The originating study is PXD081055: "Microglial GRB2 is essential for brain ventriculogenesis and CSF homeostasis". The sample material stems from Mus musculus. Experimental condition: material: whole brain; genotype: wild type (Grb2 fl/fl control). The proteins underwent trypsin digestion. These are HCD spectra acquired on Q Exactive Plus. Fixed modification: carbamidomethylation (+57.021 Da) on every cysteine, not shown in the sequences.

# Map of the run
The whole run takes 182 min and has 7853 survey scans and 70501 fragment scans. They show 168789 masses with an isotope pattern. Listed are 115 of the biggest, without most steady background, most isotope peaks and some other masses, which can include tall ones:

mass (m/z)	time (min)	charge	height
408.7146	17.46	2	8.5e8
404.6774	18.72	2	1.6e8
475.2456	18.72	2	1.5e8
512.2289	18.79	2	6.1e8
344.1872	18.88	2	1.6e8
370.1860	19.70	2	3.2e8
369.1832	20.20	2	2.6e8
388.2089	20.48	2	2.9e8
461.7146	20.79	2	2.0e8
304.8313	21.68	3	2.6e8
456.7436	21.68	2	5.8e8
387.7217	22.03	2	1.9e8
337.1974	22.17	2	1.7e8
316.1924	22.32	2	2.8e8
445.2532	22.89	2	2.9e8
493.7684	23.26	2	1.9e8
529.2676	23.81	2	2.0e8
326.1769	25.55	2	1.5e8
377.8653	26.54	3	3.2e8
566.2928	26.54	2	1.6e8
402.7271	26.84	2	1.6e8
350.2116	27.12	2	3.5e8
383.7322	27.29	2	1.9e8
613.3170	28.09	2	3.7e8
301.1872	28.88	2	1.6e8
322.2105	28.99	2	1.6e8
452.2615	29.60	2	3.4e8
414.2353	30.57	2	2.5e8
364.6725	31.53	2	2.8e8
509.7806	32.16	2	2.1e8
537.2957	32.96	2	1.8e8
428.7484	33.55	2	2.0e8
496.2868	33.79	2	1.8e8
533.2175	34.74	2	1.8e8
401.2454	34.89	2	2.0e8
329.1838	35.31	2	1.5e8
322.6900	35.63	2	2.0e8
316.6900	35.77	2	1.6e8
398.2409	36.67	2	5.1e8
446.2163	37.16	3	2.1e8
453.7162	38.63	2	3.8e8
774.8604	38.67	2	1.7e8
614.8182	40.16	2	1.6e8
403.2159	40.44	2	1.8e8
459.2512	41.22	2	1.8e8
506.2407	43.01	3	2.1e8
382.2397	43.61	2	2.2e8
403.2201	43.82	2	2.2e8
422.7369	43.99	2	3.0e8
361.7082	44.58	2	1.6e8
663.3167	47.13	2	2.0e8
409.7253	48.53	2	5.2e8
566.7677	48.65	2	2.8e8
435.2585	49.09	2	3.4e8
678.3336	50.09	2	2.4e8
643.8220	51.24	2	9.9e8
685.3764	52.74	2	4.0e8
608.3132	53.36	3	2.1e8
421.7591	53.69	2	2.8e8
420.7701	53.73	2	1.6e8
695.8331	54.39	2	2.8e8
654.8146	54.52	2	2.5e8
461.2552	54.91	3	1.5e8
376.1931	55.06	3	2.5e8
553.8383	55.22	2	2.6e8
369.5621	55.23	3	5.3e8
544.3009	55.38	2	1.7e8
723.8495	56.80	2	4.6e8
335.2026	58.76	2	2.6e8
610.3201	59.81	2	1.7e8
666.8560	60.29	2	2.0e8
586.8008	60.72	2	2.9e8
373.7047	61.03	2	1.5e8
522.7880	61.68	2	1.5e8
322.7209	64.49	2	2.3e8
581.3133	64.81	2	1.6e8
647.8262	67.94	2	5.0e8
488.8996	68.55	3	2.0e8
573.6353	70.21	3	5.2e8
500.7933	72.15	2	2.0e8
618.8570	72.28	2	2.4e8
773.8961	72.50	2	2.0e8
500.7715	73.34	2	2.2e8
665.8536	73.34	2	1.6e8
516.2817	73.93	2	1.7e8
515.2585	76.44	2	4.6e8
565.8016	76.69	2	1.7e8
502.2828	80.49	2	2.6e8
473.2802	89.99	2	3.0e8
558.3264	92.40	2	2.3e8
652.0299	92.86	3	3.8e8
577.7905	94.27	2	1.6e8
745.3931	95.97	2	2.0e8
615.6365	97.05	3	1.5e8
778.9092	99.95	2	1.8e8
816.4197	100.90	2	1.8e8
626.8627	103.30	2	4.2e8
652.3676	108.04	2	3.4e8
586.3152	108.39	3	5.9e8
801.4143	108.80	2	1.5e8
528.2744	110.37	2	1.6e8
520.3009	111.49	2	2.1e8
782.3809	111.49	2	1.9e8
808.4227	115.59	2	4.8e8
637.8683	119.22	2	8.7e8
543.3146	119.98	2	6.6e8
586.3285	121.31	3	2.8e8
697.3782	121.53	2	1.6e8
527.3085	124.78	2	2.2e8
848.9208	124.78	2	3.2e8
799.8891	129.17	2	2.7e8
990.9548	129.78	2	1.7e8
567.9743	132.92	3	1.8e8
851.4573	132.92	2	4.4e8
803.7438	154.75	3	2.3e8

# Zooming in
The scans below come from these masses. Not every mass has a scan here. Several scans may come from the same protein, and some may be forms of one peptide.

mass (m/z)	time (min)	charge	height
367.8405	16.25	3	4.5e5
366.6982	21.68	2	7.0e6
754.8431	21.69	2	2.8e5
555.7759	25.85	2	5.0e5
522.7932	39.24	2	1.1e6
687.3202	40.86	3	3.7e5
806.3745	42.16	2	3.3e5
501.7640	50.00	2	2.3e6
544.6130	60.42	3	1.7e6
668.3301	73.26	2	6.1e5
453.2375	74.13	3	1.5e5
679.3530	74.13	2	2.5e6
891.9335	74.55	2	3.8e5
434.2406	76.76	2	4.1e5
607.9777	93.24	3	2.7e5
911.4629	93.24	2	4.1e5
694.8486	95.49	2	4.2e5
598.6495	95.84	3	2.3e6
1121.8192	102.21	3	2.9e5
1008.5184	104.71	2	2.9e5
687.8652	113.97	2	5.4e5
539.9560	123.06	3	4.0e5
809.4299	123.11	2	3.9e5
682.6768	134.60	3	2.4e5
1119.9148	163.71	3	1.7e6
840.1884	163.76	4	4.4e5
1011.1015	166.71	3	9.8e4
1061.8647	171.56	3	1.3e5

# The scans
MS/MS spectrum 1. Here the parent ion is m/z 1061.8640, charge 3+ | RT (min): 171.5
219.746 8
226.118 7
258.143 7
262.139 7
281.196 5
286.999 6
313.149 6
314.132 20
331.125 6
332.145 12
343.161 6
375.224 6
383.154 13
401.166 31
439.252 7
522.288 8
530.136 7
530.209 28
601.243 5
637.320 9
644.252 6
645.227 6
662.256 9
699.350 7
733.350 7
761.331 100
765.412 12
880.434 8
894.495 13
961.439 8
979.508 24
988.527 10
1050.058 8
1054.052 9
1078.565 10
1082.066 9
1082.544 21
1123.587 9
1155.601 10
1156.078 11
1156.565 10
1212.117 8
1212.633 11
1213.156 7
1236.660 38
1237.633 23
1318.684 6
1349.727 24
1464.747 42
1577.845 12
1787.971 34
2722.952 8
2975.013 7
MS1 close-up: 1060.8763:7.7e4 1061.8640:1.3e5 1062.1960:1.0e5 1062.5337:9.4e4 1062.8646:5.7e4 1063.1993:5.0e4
Suggested sequence: (+42.01)-TSTSENVLFGM(+15.99)GNPLLDISAVVDKDFLDK
How sure: 99%
Close rivals: nothing close
From: a variant or close relative of Adenosine kinase (Adk, P55264)
Labelled peaks: b7 = 761.331, y13 = 1464.747, y11 = 1236.660, y16 = 1787.971, b4-H2O = 401.166, b5-H2O = 530.209, y12 = 1349.727, y8 = 979.508, b3-H2O = 314.132, y16++ = 894.495, y14 = 1577.845, b3 = 332.145, y6 = 765.412, y9 = 1078.565, y21++ = 1155.601, y21-CH4SO++ = 1123.587, y20++ = 1082.066, b6 = 662.256, y5 = 637.320, y7 = 880.434, y22++ = 1212.117, y20-CH4SO++ = 1050.058, y4 = 522.288, internal PLLD = 439.252, y2 = 262.139, internal SAV = 258.143, y3 = 375.224, y24++ = 1318.684, b6-H2O = 644.252, b6-NH3 = 645.227, internal SEN = 331.125, internal ENV = 343.161

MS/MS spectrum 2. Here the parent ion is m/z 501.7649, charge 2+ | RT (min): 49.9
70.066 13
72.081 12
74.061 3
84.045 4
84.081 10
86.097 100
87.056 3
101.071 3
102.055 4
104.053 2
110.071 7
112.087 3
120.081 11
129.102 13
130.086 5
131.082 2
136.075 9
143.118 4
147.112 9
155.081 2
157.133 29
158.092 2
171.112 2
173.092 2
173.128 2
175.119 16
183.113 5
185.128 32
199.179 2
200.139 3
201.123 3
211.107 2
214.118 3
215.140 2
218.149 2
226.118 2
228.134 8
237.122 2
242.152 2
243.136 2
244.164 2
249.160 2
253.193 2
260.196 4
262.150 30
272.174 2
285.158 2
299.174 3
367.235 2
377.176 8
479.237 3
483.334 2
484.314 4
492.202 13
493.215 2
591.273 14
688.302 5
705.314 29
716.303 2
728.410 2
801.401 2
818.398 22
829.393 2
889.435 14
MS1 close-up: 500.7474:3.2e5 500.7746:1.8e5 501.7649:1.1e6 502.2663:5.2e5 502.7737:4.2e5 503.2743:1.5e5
Suggested sequence: LALASEEGGR
How sure: 45%
Close rivals: INAAEIESR, 5%
The fragments do not clearly separate these candidates.
From: Type 2 DNA topoisomerase 6 subunit B-like (Top6bl, J3QMY9), if the peptide is right
Labelled peaks, taking the likeliest candidate: imm L/I = 86.097, b2 = 185.128, a2 = 157.133, y7 = 705.314, y8 = 818.398, y1 = 175.119, y9 = 889.435, imm E = 102.055, imm E-H2O = 84.045, imm R-NH3 = 112.087, y1-NH3 = 158.092

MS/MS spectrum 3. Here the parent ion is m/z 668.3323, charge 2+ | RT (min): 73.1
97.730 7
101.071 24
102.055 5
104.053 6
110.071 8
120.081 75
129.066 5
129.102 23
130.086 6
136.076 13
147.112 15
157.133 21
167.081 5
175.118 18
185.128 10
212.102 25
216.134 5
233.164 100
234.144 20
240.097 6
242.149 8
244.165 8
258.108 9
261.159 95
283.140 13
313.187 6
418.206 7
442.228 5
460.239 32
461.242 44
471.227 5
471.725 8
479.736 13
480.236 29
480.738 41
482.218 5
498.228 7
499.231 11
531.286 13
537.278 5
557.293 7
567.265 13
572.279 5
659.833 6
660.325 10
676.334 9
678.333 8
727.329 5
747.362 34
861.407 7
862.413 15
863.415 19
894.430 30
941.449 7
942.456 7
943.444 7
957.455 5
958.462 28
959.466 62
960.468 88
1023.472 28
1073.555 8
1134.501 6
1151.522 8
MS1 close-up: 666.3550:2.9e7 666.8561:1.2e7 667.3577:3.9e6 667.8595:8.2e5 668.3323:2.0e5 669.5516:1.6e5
Suggested sequence: ALQEFSELNER
How sure: 99%
Close rivals: nothing close
From: Serine/threonine-protein kinase MRCK beta (Cdc42bpb, Q7TT50)
Labelled peaks: imm F = 120.081, y6 = 747.362, y7 = 894.430, y8 = 1023.472, imm Q = 101.071, a2 = 157.133, y1 = 175.118, y9-H2O++ = 567.265, y4 = 531.286, y5 = 660.325, b2 = 185.128, b6 = 676.334, y9 = 1151.522, y3 = 418.206, y9-NH3 = 1134.501, b3 = 313.187, b4 = 442.228, imm E = 102.055

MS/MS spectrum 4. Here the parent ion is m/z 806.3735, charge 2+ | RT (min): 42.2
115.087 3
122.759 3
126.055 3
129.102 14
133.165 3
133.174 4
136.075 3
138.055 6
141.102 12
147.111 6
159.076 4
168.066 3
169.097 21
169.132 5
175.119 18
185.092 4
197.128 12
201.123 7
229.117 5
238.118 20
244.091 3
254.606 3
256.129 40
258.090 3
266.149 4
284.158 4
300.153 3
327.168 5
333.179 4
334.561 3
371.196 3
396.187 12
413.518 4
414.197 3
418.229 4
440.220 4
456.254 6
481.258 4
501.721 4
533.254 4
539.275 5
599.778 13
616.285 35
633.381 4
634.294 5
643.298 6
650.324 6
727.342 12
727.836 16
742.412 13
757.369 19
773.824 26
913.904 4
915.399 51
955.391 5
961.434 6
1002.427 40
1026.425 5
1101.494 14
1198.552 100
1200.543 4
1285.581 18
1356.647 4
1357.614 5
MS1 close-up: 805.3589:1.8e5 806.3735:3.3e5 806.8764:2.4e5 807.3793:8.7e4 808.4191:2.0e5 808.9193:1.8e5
Suggested sequence: ASPASPVSPSDCPSPR
How sure: 99%
Close rivals: nothing close
From: SAM and SH3 domain-containing protein 1 (Sash1, P59808)
Labelled peaks: y11 = 1198.552, y8 = 915.399, y9 = 1002.427, b3 = 256.129, y5 = 616.285, internal PA = 169.097, b3-H2O = 238.118, y12 = 1285.581, y1 = 175.119, y10 = 1101.494, y11++ = 599.778, internal PA-CO = 141.102, b5-H2O = 396.187, y14++ = 727.342, internal PV = 197.128, y4 = 456.254, y12++ = 643.298, b4 = 327.168, internal PV-CO = 169.132, y12-H2O++ = 634.294, internal SPV-H2O = 266.149, internal SPV = 284.158, y9++ = 501.721, b2 = 159.076, internal SP = 185.092, b5 = 414.197, internal CP = 258.090

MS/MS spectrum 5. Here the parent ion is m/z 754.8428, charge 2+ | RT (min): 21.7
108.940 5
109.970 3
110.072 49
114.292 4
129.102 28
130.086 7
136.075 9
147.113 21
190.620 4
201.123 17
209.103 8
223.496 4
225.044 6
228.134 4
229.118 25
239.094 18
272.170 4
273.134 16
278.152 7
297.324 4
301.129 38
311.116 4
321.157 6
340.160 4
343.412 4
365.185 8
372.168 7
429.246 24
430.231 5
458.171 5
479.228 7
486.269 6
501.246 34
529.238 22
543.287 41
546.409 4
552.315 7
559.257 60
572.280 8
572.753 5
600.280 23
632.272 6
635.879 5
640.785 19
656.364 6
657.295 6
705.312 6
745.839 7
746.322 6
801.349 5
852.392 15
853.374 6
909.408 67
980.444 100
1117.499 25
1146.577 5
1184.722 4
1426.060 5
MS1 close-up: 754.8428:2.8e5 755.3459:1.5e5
Suggested sequence: VEYHAGGSTQNSMK
How sure: 99%
Close rivals: nothing close
From: Adenosine kinase (Adk, P55264)
Labelled peaks: y10 = 980.444, y9 = 909.408, y11++ = 559.257, imm H = 110.072, internal YH = 301.129, a4 = 501.246, y1-H2O = 129.102, b2 = 229.118, y11 = 1117.499, b5 = 600.280, b4 = 529.238, y1 = 147.113, y12++ = 640.785, a2 = 201.123, internal YH-CO = 273.134, y8 = 852.392, imm Y = 136.075, internal HA = 209.103, y3 = 365.185, a5 = 572.280, prec-H2O++ = 745.839, y4 = 479.228, y1-NH3 = 130.086, y2 = 278.152, internal YHA = 372.168, b6 = 657.295, y13++ = 705.312, prec-NH3++ = 746.322, y12-NH3++ = 632.272, b11++ = 572.753, b8 = 801.349

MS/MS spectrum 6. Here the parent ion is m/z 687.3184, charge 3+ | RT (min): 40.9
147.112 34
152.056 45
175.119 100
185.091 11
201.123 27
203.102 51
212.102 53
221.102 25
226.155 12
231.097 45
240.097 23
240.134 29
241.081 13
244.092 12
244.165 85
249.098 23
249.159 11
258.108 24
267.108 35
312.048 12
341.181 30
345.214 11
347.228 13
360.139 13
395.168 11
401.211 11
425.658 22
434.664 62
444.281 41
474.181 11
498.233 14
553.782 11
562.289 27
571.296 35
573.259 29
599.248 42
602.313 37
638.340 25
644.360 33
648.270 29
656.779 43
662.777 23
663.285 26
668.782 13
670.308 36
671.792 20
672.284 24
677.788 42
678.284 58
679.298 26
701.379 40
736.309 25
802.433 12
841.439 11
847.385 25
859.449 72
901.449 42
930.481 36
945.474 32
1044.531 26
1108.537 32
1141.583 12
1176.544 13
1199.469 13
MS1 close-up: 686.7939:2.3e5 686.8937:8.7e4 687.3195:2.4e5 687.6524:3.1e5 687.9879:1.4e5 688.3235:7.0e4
Suggested sequence: TEENVSDGSPNAGTVEQTPK
How sure: 99%
Close rivals: nothing close
From: Cyclin-dependent kinase inhibitor 1B (Cdkn1b, P46414)
Labelled peaks: y2 = 244.165, y8 = 859.449, a2 = 203.102, b2 = 231.097, y6 = 701.379, y5 = 602.313, y9 = 930.481, y11++ = 571.296, y1 = 147.112, b5 = 573.259, y11-H2O++ = 562.289, y10 = 1044.531, b3 = 360.139, y7 = 802.433, y2-H2O = 226.155, y11 = 1141.583, y3 = 345.214, y8-H2O = 841.439, b4 = 474.181

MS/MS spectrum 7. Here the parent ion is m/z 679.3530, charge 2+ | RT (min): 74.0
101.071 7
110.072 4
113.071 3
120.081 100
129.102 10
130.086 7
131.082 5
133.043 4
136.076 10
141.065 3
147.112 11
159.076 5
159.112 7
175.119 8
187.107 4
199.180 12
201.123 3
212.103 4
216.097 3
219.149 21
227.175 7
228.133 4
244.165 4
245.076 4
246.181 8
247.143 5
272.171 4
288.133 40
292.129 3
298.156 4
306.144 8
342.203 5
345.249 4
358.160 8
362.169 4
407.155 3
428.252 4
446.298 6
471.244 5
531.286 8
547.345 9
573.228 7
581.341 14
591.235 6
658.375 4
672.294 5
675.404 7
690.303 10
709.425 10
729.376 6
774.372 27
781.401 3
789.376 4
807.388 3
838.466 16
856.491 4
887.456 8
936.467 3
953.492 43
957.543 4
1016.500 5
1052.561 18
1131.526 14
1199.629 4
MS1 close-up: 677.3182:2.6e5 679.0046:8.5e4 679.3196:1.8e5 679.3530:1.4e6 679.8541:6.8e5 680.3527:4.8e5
Suggested sequence: GTFVDYQTTVVK
How sure: 99%
Close rivals: nothing close
From: Talin-2 (Tln2, Q71LX4)
Labelled peaks: imm F = 120.081, y8 = 953.492, b3-H2O = 288.133, internal FV-CO = 219.149, y9 = 1052.561, y7 = 838.466, y1 = 147.112, y1-H2O = 129.102, imm Y = 136.076, y5 = 547.345, b3 = 306.144, y2 = 246.181, y6 = 675.404, y1-NH3 = 130.086, imm Q = 101.071, y4 = 446.298, internal FV = 247.143, b2 = 159.076, a2 = 131.082, y3 = 345.249, internal FVD = 362.169, y6-NH3 = 658.375, y10 = 1199.629, internal TV = 201.123, internal YQ = 292.129, y8-NH3 = 936.467, internal DYQ = 407.155, b2-H2O = 141.065

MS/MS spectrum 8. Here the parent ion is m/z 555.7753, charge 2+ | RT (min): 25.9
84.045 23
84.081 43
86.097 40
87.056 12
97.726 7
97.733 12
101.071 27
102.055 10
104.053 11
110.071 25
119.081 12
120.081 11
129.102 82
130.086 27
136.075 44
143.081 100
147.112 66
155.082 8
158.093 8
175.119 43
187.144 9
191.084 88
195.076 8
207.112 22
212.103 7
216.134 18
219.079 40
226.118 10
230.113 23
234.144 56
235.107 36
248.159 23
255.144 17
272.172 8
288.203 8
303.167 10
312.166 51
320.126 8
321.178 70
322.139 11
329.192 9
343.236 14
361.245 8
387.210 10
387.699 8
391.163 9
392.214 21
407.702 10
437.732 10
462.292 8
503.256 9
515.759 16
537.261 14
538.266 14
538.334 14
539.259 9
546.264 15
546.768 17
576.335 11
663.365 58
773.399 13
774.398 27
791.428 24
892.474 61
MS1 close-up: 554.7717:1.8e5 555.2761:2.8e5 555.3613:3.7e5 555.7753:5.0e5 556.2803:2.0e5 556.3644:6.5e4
Suggested sequence: SMTQSNTLTK
How sure: 99%
Close rivals: nothing close
From: Serine/threonine-protein kinase MRCK beta (Cdc42bpb, Q7TT50)
Labelled peaks: a2 = 191.084, y1-H2O = 129.102, y1 = 147.112, y8 = 892.474, y6 = 663.365, imm K-NH3 = 84.081, imm L/I = 86.097, b2 = 219.079, imm Q = 101.071, y7-NH3 = 774.398, y1-NH3 = 130.086, y7 = 791.428, imm Q-NH3 = 84.045, y2 = 248.159, prec-H2O++ = 546.768, y3-H2O = 343.236, imm N = 87.056, y5 = 576.335, imm M = 104.053, y8-H2O++ = 437.732, y7-H2O++ = 387.210, y9-H2O++ = 503.256, y4 = 462.292, b3 = 320.126, y3 = 361.245, y7-NH3++ = 387.699

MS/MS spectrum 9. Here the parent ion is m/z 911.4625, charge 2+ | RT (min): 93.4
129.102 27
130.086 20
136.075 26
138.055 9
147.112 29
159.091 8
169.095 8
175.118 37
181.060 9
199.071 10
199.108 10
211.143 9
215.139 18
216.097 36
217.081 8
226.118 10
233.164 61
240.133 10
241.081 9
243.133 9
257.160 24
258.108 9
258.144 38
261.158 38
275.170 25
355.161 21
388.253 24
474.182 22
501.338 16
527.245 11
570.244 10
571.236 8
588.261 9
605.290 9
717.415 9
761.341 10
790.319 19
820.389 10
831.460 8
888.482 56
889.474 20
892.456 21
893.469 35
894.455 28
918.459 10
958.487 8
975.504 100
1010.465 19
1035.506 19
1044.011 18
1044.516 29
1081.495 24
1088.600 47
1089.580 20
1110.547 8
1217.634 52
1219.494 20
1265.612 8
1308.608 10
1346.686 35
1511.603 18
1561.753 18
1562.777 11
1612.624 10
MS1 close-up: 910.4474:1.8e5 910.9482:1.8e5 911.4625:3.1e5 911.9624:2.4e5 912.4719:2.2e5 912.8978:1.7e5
Suggested sequence: LFSQEELSGNSELIQK
How sure: 99%
Close rivals: nothing close
From: Protein NDRG2 (Ndrg2, Q9QYG0)
Labelled peaks: y9 = 975.504, a2 = 233.164, y8 = 888.482, y11 = 1217.634, y10 = 1088.600, y2-NH3 = 258.144, b2 = 261.158, internal SQ = 216.097, y12 = 1346.686, y1 = 147.112, y1-H2O = 129.102, y2 = 275.170, y3 = 388.253, y2-H2O = 257.160, internal SQEE = 474.182, y1-NH3 = 130.086, y14 = 1561.753, internal EL-CO = 215.139, y4 = 501.338, internal SE-H2O = 199.071, b5-NH3 = 588.261, internal QE = 258.108, internal EL = 243.133, b5 = 605.290, y6 = 717.415, internal SE = 217.081, y9-NH3 = 958.487, y7 = 831.460

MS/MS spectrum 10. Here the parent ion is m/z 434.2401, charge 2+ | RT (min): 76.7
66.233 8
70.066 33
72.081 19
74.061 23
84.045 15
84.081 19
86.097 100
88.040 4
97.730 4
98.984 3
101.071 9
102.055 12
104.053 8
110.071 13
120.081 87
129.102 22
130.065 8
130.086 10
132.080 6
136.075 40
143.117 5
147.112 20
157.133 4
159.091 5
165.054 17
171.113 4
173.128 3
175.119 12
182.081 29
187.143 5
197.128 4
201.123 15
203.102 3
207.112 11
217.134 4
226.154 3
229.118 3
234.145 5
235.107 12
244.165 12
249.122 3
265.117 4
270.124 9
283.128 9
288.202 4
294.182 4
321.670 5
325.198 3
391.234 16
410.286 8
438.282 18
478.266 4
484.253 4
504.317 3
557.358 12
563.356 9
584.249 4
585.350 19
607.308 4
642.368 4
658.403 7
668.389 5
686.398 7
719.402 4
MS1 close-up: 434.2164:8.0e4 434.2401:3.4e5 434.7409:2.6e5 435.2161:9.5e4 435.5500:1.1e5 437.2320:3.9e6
Suggested sequence: RPAIFTY
How sure: 25%
Close rivals: nothing close
From: Protein NDRG2 (Ndrg2, Q9QYG0), if the peptide is right
Labelled peaks: imm L/I = 86.097, imm F = 120.081, imm Y = 136.075, imm P = 70.066, y1 = 182.081, imm T = 74.061, b5 = 585.350, b4 = 438.282, a5 = 557.358, y2 = 283.128, a4 = 410.286, a6 = 658.403, b6 = 686.398, b6-H2O = 668.389, y2-H2O = 265.117, b3 = 325.198, internal FT = 249.122

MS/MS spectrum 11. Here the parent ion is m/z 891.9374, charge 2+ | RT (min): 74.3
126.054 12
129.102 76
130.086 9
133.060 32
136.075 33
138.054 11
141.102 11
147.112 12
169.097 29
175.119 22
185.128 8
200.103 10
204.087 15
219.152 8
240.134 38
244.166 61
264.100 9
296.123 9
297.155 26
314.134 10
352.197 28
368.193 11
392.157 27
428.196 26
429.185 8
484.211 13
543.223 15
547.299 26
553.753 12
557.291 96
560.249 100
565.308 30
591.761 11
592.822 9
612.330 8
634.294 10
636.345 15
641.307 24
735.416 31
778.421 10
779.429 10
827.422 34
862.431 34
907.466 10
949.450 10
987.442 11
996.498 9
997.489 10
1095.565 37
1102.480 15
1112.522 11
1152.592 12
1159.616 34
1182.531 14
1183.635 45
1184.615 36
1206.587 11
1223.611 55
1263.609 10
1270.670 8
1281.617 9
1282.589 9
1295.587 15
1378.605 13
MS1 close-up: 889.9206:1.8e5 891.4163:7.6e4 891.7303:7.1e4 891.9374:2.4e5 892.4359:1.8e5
Suggested sequence: GGLHTVAVM(+15.99)NVGAPAAGMN
How sure: 99%
Close rivals: nothing close
From: ATP-dependent 6-phosphofructokinase, muscle type (Pfkm, P47857)
Labelled peaks: y6 = 560.249, b13 = 1223.611, internal APA = 240.134, b11 = 1095.565, b13-CH4SO = 1159.616, y1 = 133.060, b8 = 735.416, b6 = 565.308, internal LHT = 352.197, y4 = 392.157, internal GAPA = 297.155, b6-H2O = 547.299, internal PAAGM = 428.196, y6-NH3 = 543.223, b7 = 636.345, b12 = 1152.592, b13-NH3 = 1206.587, internal AAG = 200.103, y2 = 264.100, b10 = 996.498

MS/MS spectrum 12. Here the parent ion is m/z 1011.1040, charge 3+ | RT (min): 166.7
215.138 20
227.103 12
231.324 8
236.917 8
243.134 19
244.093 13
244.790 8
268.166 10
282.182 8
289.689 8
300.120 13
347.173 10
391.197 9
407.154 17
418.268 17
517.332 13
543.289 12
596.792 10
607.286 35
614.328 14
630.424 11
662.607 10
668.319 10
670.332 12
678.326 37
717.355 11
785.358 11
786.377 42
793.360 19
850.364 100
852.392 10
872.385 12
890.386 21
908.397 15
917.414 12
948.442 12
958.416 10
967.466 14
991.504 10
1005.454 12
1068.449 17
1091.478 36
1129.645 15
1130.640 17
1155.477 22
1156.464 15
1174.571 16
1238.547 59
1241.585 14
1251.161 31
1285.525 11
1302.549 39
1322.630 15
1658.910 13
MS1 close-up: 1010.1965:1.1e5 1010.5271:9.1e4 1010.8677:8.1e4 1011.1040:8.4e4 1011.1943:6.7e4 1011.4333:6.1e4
Suggested sequence: YDQATDTIMCVTESIFSSMGDAGEM(+15.99)VR isolated at M+1
How sure: 90%
Close rivals: nothing close
From: Talin-2 (Tln2, Q71LX4)
Labelled peaks: y8 = 850.364, y12-CH4SO = 1238.547, y8-CH4SO = 786.377, y12 = 1302.549, y6 = 678.326, y11-CH4SO = 1091.478, y5 = 607.286, y11 = 1155.477, b8-H2O = 890.386, y7 = 793.360, y10 = 1068.449, b3 = 407.154, b8 = 908.397, y6-CH4SO = 614.328, internal GDA = 244.093, y9-CH4SO = 917.414, y5-CH4SO = 543.289, y12-NH3 = 1285.525

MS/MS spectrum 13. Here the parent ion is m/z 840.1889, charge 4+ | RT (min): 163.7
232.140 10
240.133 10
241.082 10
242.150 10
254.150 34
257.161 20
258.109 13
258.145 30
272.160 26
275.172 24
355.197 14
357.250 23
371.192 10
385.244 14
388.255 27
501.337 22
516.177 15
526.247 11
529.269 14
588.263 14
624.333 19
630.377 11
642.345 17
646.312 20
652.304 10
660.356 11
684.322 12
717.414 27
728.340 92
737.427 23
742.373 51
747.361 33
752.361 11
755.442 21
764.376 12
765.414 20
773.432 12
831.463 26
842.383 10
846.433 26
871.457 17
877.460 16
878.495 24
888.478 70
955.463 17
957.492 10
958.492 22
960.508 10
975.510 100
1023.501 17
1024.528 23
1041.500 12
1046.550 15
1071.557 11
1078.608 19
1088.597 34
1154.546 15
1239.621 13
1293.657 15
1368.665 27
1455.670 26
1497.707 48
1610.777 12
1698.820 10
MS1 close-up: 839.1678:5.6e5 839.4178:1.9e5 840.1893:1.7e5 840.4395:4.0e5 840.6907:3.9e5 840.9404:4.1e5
Relative to scan 9, this peptide measures about 1535.82 Da heavier. Shared peaks include scan 9's y2, y3, y4, y6, y7, y8, y9 and y10.
Suggested sequence: LTGLTSSIPDMILGHLFSQEELSGNSELIQK
How sure: 90%
Close rivals: nothing close
From: Protein NDRG2 (Ndrg2, Q9QYG0)
Labelled peaks: y9 = 975.510, y8 = 888.478, y10 = 1088.597, b3-H2O = 254.150, y2-NH3 = 258.145, y6 = 717.414, y3 = 388.255, b3 = 272.160, y7 = 831.463, y2 = 275.172, a4 = 357.250, y9-NH3 = 958.492, y4 = 501.337, y2-H2O = 257.161, y8-NH3 = 871.457, b7-H2O = 642.345, b4 = 385.244, internal QE = 258.109, b8 = 773.432, y5 = 630.377, y10-NH3 = 1071.557, b7 = 660.356, internal IQ = 242.150, y9-H2O = 957.492

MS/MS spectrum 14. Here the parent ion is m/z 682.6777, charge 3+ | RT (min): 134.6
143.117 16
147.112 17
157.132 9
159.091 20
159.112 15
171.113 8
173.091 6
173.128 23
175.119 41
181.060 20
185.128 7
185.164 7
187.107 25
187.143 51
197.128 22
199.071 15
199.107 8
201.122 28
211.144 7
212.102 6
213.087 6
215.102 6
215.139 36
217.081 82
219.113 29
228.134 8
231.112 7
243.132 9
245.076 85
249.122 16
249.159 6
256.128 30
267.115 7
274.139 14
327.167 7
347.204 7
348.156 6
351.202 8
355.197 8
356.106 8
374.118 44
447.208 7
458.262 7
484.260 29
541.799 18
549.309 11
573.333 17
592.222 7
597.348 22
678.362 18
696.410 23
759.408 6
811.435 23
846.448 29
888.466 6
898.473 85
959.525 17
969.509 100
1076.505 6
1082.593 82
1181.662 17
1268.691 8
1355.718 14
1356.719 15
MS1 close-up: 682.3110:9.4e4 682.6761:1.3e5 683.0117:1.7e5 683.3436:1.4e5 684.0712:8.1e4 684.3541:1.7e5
Suggested sequence: DEEFAVSSVLASDVIHATR
How sure: 99%
Close rivals: nothing close
From: Serine/threonine-protein kinase MRCK beta (Cdc42bpb, Q7TT50)
Labelled peaks: y9 = 969.509, b2 = 245.076, y8 = 898.473, a2 = 217.081, y10 = 1082.593, b3 = 374.118, y1 = 175.119, internal VSS-H2O = 256.128, internal FA = 219.113, y4 = 484.260, internal VS = 187.107, y7 = 811.435, y6 = 696.410, y5 = 597.348, y10++ = 541.799, y13++ = 678.362, y11 = 1181.662, internal AV-CO = 143.117, y13 isotope = 1356.719, internal VS-CO = 159.112, y13 = 1355.718, internal VSS = 274.139, internal LA-CO = 157.132, internal AV = 171.113, b3-H2O = 356.106, y12 = 1268.691, internal LA = 185.128, b5 = 592.222, y3 = 347.204, internal EFA = 348.156, internal DV = 215.102, internal AT = 173.091

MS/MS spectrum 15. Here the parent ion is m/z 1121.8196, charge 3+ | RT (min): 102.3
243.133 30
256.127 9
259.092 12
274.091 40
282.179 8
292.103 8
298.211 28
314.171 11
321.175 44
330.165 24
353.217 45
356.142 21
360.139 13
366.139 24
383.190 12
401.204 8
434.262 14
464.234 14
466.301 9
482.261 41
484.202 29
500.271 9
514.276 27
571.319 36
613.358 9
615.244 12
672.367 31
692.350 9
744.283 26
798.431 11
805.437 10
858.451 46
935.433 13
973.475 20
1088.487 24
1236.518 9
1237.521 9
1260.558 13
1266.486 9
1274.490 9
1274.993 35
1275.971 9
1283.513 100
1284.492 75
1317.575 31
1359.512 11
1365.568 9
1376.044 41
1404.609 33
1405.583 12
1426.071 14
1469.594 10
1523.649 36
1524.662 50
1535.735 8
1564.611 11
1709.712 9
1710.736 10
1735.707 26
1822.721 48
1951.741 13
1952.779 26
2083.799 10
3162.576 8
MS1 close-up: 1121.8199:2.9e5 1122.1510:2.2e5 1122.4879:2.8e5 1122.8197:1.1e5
Suggested sequence: IALESVGQPEEQMESGNCSGGDDDWTHLSSK
How sure: 99%
Close rivals: nothing close
From: Sequestosome-1 (Sqstm1, Q64337)
Labelled peaks: y23++ = 1283.513, b14-NH3 = 1524.662, y17 = 1822.721, y7 = 858.451, y3 = 321.175, y25++ = 1376.044, y5 = 571.319, y23-NH3++ = 1274.993, y13 = 1404.609, y12 = 1317.575, y6 = 672.367, internal LE = 243.133, internal QPEE = 484.202, b3 = 298.211, y16 = 1735.707, internal PEEQME = 744.283, y9 = 1088.487, internal LES = 330.165, internal PEE = 356.142, y8 = 973.475, y4 = 434.262, y18 = 1951.741, y11 = 1260.558, internal EE = 259.092, internal PEEQM = 615.244, y14 = 1564.611, internal ALE = 314.171, b8 = 798.431, y23-H2O++ = 1274.490, b6 = 613.358, internal ALES = 401.204

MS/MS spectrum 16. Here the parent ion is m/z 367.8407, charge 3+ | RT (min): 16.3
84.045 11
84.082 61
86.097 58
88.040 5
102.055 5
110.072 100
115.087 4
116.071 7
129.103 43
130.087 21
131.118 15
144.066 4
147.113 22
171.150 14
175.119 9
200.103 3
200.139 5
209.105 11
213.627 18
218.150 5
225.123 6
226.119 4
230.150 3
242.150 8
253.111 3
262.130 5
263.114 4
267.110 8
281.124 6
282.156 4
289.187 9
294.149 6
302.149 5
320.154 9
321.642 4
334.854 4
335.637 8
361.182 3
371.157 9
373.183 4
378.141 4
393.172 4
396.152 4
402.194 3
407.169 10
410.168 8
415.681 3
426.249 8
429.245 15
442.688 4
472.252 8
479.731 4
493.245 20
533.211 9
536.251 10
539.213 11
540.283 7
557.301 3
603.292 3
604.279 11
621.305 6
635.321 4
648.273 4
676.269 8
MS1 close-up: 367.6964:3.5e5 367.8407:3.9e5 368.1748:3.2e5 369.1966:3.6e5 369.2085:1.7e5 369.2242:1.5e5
Suggested sequence: (+42.01)-THEEHHAAK
How sure: 99%
Close rivals: nothing close
From: ATP-dependent 6-phosphofructokinase, muscle type (Pfkm, P47857)
Labelled peaks: imm H = 110.072, imm K-NH3 = 84.082, y1-H2O = 129.103, y1 = 147.113, y1-NH3 = 130.087, y4++ = 213.627, b4 = 539.213, imm E-H2O = 84.045, b6++ = 407.169, y8+++ = 320.154, internal HEEH = 533.211, y3 = 289.187, b5 = 676.269, y4 = 426.249, b3 = 410.168, a1 = 116.071, b2 = 281.124, imm E = 102.055, y2 = 218.150, y2-H2O = 200.139, b2-H2O = 263.114, y5++ = 282.156, internal HEE = 396.152, internal HEE-H2O = 378.141, b1 = 144.066, y8++ = 479.731, a5 = 648.273, b7++ = 442.688, y7-H2O++ = 402.194

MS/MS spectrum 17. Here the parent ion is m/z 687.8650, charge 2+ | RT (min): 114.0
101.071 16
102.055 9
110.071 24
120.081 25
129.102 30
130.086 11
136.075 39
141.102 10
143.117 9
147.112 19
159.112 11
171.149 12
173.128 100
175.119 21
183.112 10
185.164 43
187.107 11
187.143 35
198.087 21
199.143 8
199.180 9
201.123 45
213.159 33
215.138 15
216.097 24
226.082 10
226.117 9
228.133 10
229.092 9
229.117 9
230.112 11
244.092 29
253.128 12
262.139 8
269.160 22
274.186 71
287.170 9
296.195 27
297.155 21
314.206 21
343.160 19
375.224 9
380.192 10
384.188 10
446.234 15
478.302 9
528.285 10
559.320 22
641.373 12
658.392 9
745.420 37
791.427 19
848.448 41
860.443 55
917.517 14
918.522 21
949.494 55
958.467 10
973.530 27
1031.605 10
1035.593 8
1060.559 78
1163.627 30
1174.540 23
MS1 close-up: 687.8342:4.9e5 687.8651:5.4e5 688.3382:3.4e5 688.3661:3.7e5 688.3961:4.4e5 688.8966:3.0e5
Suggested sequence: AGSVSLDSVLGDVR
How sure: 99%
Close rivals: nothing close
From: Formin-like protein 1 (Fmnl1, Q9JL26)
Labelled peaks: y10 = 1060.559, y2 = 274.186, y8 = 860.443, y7 = 745.420, y9 = 973.530, b3 = 216.097, y5 = 559.320, b3-H2O = 198.087, y1 = 175.119, b4-H2O = 297.155, a2 = 101.071, y4 = 446.234, b5-H2O = 384.188, y6 = 658.392
Likely interfering peptide: IVTITGPTDAIFK [z=2] - y1 = 147.112, b2 = 213.159, b3 = 314.206, y4 = 478.302, y7 = 791.427, y8 = 848.448, y9 = 949.494, y11 = 1163.627

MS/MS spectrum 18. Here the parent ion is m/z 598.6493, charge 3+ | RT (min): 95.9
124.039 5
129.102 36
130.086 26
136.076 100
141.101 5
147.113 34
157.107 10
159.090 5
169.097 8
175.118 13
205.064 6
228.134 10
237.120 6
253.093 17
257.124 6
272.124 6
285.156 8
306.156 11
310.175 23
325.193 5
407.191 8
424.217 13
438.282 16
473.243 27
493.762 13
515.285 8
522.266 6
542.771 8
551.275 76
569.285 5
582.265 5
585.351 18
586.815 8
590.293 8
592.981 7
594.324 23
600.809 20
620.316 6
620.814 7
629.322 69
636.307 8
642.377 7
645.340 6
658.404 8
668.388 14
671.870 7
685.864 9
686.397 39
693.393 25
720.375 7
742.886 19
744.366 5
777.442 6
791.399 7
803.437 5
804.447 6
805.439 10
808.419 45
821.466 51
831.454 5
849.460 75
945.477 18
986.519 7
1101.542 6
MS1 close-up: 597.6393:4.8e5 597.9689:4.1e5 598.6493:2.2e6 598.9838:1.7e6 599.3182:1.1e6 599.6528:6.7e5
Suggested sequence: RPAIFTYHDVGLNYK
How sure: 99%
Close rivals: nothing close
From: Protein NDRG2 (Ndrg2, Q9QYG0)
Labelled peaks: imm Y = 136.076, b9++ = 551.275, b7 = 849.460, b11++ = 629.322, a7 = 821.466, y7 = 808.419, b6 = 686.397, y1-H2O = 129.102, y1 = 147.113, y8++ = 473.243, y1-NH3 = 130.086, y6 = 693.393, y2 = 310.175, y5 = 594.324, b10++ = 600.809, b13++ = 742.886, y8 = 945.477, b5 = 585.351, internal HD = 253.093, b4 = 438.282, b6-H2O = 668.388, b8++ = 493.762, y3 = 424.217, internal LN = 228.134, b12++ = 685.864, a6 = 658.404, internal PA = 169.097, internal GLN = 285.156, y3-NH3 = 407.191, y7-NH3 = 791.399, b11-NH3++ = 620.814, b8 = 986.519, b9 = 1101.542, internal DVG = 272.124, b11-H2O++ = 620.316, b7-H2O = 831.454, internal PA-CO = 141.101

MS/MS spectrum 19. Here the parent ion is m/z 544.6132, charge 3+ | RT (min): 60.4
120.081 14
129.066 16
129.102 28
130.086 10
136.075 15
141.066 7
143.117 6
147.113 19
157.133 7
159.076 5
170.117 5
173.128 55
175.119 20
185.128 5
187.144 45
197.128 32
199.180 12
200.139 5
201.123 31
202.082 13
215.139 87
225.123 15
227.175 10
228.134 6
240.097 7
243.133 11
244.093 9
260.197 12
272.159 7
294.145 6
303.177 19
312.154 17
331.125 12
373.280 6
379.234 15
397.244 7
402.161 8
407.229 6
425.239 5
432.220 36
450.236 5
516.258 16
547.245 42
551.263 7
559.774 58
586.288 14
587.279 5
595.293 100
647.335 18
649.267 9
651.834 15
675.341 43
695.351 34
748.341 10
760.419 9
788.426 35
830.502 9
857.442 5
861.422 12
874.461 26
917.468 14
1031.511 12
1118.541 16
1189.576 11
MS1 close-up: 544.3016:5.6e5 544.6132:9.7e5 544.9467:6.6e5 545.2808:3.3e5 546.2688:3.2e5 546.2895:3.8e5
Suggested sequence: ELSLASNELKDEGAR
How sure: 99%
Close rivals: nothing close
From: Ribonuclease inhibitor (Rnh1, Q91VI7)
Labelled peaks: y11++ = 595.293, a2 = 215.139, y10++ = 559.774, internal LS-CO = 173.128, y6 = 675.341, y5 = 547.245, y4 = 432.220, y7 = 788.426, y13++ = 695.351, internal LS = 201.123, y1 = 175.119, y3 = 303.177, b3-H2O = 312.154, y9++ = 516.258, internal GA = 129.066, y10 = 1118.541, y12++ = 651.834, b2-H2O = 225.123, y8 = 917.468, y11-H2O++ = 586.288, internal SN = 202.082, y9 = 1031.511, internal SNE = 331.125, y11 = 1189.576, b2 = 243.133, internal NE = 244.093, internal ASNE = 402.161, internal SLA = 272.159, internal LA-CO = 157.133, y10-NH3++ = 551.263, internal AS-H2O = 141.066, y8-H2O++ = 450.236, internal AS = 159.076, internal LA = 185.128, b4-H2O = 425.239

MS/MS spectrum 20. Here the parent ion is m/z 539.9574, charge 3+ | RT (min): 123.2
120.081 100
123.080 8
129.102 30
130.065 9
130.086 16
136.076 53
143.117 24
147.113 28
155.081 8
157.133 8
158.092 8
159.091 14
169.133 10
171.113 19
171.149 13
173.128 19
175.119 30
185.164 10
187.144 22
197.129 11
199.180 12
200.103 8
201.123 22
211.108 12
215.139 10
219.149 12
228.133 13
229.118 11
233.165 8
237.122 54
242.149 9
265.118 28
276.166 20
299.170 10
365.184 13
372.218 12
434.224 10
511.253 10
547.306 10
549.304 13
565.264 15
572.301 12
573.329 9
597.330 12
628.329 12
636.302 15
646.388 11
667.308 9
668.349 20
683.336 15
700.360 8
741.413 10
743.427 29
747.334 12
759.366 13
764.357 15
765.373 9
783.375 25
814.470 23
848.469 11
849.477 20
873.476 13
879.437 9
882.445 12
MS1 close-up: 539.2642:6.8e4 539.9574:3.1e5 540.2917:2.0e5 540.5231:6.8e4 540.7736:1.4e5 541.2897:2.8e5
Suggested sequence: VAGAVTELIQAAEAM(+15.99)K
How sure: 99%
Close rivals: nothing close
From: Talin-2 (Tln2, Q71LX4)
Labelled peaks: y1-H2O = 129.102, y1 = 147.113, a2 = 143.117, b2 = 171.113, y1-NH3 = 130.086, y6 = 636.302, y5 = 565.264, y7 = 764.357, b3 = 228.133, y3 = 365.184, b7 = 628.329, y6-CH4SO = 572.301, y7-NH3 = 747.334, b4 = 299.170, b8 = 741.413, y7-CH4SO = 700.360

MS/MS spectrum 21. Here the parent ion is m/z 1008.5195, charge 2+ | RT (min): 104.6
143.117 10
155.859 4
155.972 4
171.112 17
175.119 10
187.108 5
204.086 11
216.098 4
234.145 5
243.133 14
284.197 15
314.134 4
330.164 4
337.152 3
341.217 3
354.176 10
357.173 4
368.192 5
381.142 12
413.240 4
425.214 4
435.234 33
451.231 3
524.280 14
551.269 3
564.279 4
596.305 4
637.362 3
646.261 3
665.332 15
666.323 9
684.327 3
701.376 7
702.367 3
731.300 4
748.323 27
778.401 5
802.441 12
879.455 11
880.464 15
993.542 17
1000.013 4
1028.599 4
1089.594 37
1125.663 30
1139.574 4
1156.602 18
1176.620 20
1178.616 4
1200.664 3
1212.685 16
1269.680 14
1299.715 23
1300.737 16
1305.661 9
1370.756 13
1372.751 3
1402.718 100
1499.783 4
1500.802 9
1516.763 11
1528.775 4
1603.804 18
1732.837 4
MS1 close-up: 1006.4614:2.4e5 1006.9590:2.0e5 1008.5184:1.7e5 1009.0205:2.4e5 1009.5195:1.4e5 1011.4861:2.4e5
Suggested sequence: AVLESNPESPITITEPYR
How sure: 99%
Close rivals: nothing close
From: Gem-associated protein 5 (Gemin5, Q8BX17)
Labelled peaks: y12 = 1402.718, y9 = 1089.594, y3 = 435.234, y10 = 1176.620, y14 = 1603.804, b2 = 171.112, y5 = 665.332, b3 = 284.197, internal LE = 243.133, y13 = 1516.763, y7 = 879.455, y1 = 175.119, a2 = 143.117, y11 = 1305.661, y6 = 778.401, y4 = 564.279, internal LES = 330.164, prec-NH3++ = 1000.013, internal PES = 314.134, y15 = 1732.837, b6-H2O = 596.305, b4 = 413.240

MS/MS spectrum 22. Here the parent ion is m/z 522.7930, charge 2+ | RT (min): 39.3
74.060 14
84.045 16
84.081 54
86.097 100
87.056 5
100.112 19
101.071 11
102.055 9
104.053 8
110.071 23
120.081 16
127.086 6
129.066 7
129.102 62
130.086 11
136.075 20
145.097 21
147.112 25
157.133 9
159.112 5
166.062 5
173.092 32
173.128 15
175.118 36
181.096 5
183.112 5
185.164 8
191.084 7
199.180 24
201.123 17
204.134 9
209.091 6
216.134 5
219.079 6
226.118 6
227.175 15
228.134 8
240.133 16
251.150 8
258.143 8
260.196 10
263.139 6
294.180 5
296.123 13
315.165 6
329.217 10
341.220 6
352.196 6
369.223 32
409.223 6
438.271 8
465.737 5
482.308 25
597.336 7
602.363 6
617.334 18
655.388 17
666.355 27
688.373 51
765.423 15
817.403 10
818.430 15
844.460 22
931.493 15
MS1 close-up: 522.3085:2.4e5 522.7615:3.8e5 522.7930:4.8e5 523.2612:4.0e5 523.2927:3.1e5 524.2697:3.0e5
Suggested sequence: LSGVASNIQR
How sure: 99%
Close rivals: nothing close
From: Rho GTPase-activating protein 32 (Arhgap32, Q811P8)
Labelled peaks: imm L/I = 86.097, y6 = 688.373, y1 = 175.118, y8 = 844.460, y5 = 617.334, b2 = 201.123, b3-H2O = 240.133, imm Q-NH3 = 84.045, y9 = 931.493, a2 = 173.128, imm Q = 101.071, b3 = 258.143, internal GVA = 228.134, internal SNI = 315.165, b2-H2O = 183.112, imm N = 87.056

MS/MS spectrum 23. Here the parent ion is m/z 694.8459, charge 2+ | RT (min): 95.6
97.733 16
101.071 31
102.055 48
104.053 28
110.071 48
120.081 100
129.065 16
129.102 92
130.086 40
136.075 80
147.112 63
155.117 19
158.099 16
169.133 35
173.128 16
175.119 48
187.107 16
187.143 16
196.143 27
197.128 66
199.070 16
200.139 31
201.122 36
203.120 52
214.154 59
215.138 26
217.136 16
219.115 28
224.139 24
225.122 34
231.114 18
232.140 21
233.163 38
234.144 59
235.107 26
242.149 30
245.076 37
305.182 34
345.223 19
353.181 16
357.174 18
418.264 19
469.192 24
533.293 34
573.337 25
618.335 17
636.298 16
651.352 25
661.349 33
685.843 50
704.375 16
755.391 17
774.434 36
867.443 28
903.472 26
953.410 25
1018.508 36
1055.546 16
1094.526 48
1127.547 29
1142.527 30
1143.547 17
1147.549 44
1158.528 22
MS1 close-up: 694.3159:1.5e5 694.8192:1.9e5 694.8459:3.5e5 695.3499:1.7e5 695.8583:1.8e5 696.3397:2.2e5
Suggested sequence: QLEDELQDLASK
How sure: 99%
Close rivals: nothing close
From: Serine/threonine-protein kinase MRCK beta (Cdc42bpb, Q7TT50)
Labelled peaks: y1-H2O = 129.102, y1 = 147.112, y2 = 234.144, a2 = 214.154, prec-H2O++ = 685.843, imm E = 102.055, y10 = 1147.549, y1-NH3 = 130.086, y7 = 774.434, y9 = 1018.508, y3 = 305.182, y5 = 533.293, b2-NH3 = 225.122, y6 = 661.349, a1 = 101.071, b2 = 242.149, y8 = 903.472, b8-H2O = 953.410, b4-NH3 = 469.192, b2-H2O = 224.139, y4 = 418.264, internal LQD = 357.174, b3-H2O = 353.181
Likely interfering peptide: M(+15.99)VSGMYMGELVR [z=2] - y1 = 175.119, y5 = 573.337, y6 = 704.375, y7 = 867.443, y10 = 1142.527

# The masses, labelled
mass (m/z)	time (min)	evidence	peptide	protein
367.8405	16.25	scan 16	(+42.01)-THEEHHAAK	Pfkm
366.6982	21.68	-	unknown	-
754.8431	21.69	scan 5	VEYHAGGSTQNSMK	Adk
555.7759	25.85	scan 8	SMTQSNTLTK	Cdc42bpb
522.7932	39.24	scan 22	LSGVASNIQR	Arhgap32
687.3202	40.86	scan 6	TEENVSDGSPNAGTVEQTPK	Cdkn1b
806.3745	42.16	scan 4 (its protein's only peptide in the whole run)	ASPASPVSPSDCPSPR	Sash1 (rests on one peptide)
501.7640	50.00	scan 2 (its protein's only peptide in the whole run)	LALASEEGGR (only a guess)	Top6bl, if the peptide is right (rests on one peptide)
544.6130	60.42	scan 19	ELSLASNELKDEGAR	Rnh1
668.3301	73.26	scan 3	ALQEFSELNER	Cdc42bpb
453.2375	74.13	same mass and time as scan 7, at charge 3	GTFVDYQTTVVK	Tln2
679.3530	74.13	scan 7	GTFVDYQTTVVK	Tln2
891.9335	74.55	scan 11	GGLHTVAVM(+15.99)NVGAPAAGMN	Pfkm
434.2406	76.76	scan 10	RPAIFTY (only a guess)	Ndrg2, if the peptide is right
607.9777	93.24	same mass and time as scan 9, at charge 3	LFSQEELSGNSELIQK	Ndrg2
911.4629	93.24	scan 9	LFSQEELSGNSELIQK	Ndrg2
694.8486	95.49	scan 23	QLEDELQDLASK	Cdc42bpb
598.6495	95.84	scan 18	RPAIFTYHDVGLNYK	Ndrg2
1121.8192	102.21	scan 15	IALESVGQPEEQMESGNCSGGDDDWTHLSSK	Sqstm1
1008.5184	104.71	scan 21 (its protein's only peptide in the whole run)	AVLESNPESPITITEPYR	Gemin5 (rests on one peptide)
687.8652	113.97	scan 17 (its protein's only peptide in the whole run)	AGSVSLDSVLGDVR	Fmnl1 (rests on one peptide)
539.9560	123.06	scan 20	VAGAVTELIQAAEAM(+15.99)K	Tln2
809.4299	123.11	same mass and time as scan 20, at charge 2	VAGAVTELIQAAEAM(+15.99)K	Tln2
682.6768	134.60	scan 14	DEEFAVSSVLASDVIHATR	Cdc42bpb
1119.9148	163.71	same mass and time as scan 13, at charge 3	LTGLTSSIPDMILGHLFSQEELSGNSELIQK	Ndrg2
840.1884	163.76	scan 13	LTGLTSSIPDMILGHLFSQEELSGNSELIQK	Ndrg2
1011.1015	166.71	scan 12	YDQATDTIMCVTESIFSSMGDAGEM(+15.99)VR isolated at M+1	Tln2
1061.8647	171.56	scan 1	(+42.01)-TSTSENVLFGM(+15.99)GNPLLDISAVVDKDFLDK	a variant or close relative of Adk

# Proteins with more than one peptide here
- Scans 1 and 5: 2 peptides of Adenosine kinase (Adk, P55264) or of its close relatives.
- Scans 3, 8, 14 and 23: 4 peptides of Serine/threonine-protein kinase MRCK beta (Cdc42bpb, Q7TT50). These scans cover residues 417-426, 573-583, 796-807 and 1152-1170 of its 1713 residues.
- Scans 7, 12 and 20: 3 peptides of Talin-2 (Tln2, Q71LX4). These scans cover residues 802-828, 1800-1811 and 2188-2203 of its 2375 residues.
- Scans 9, 13 and 18: 3 peptides of Protein NDRG2 (Ndrg2, Q9QYG0). These scans cover residues 62-76 and 186-216 of its 371 residues. Scan 10 may belong here too.
- Scans 11 and 16: 2 peptides of ATP-dependent 6-phosphofructokinase, muscle type (Pfkm, P47857). These scans cover residues 2-10 and 398-416 of its 780 residues.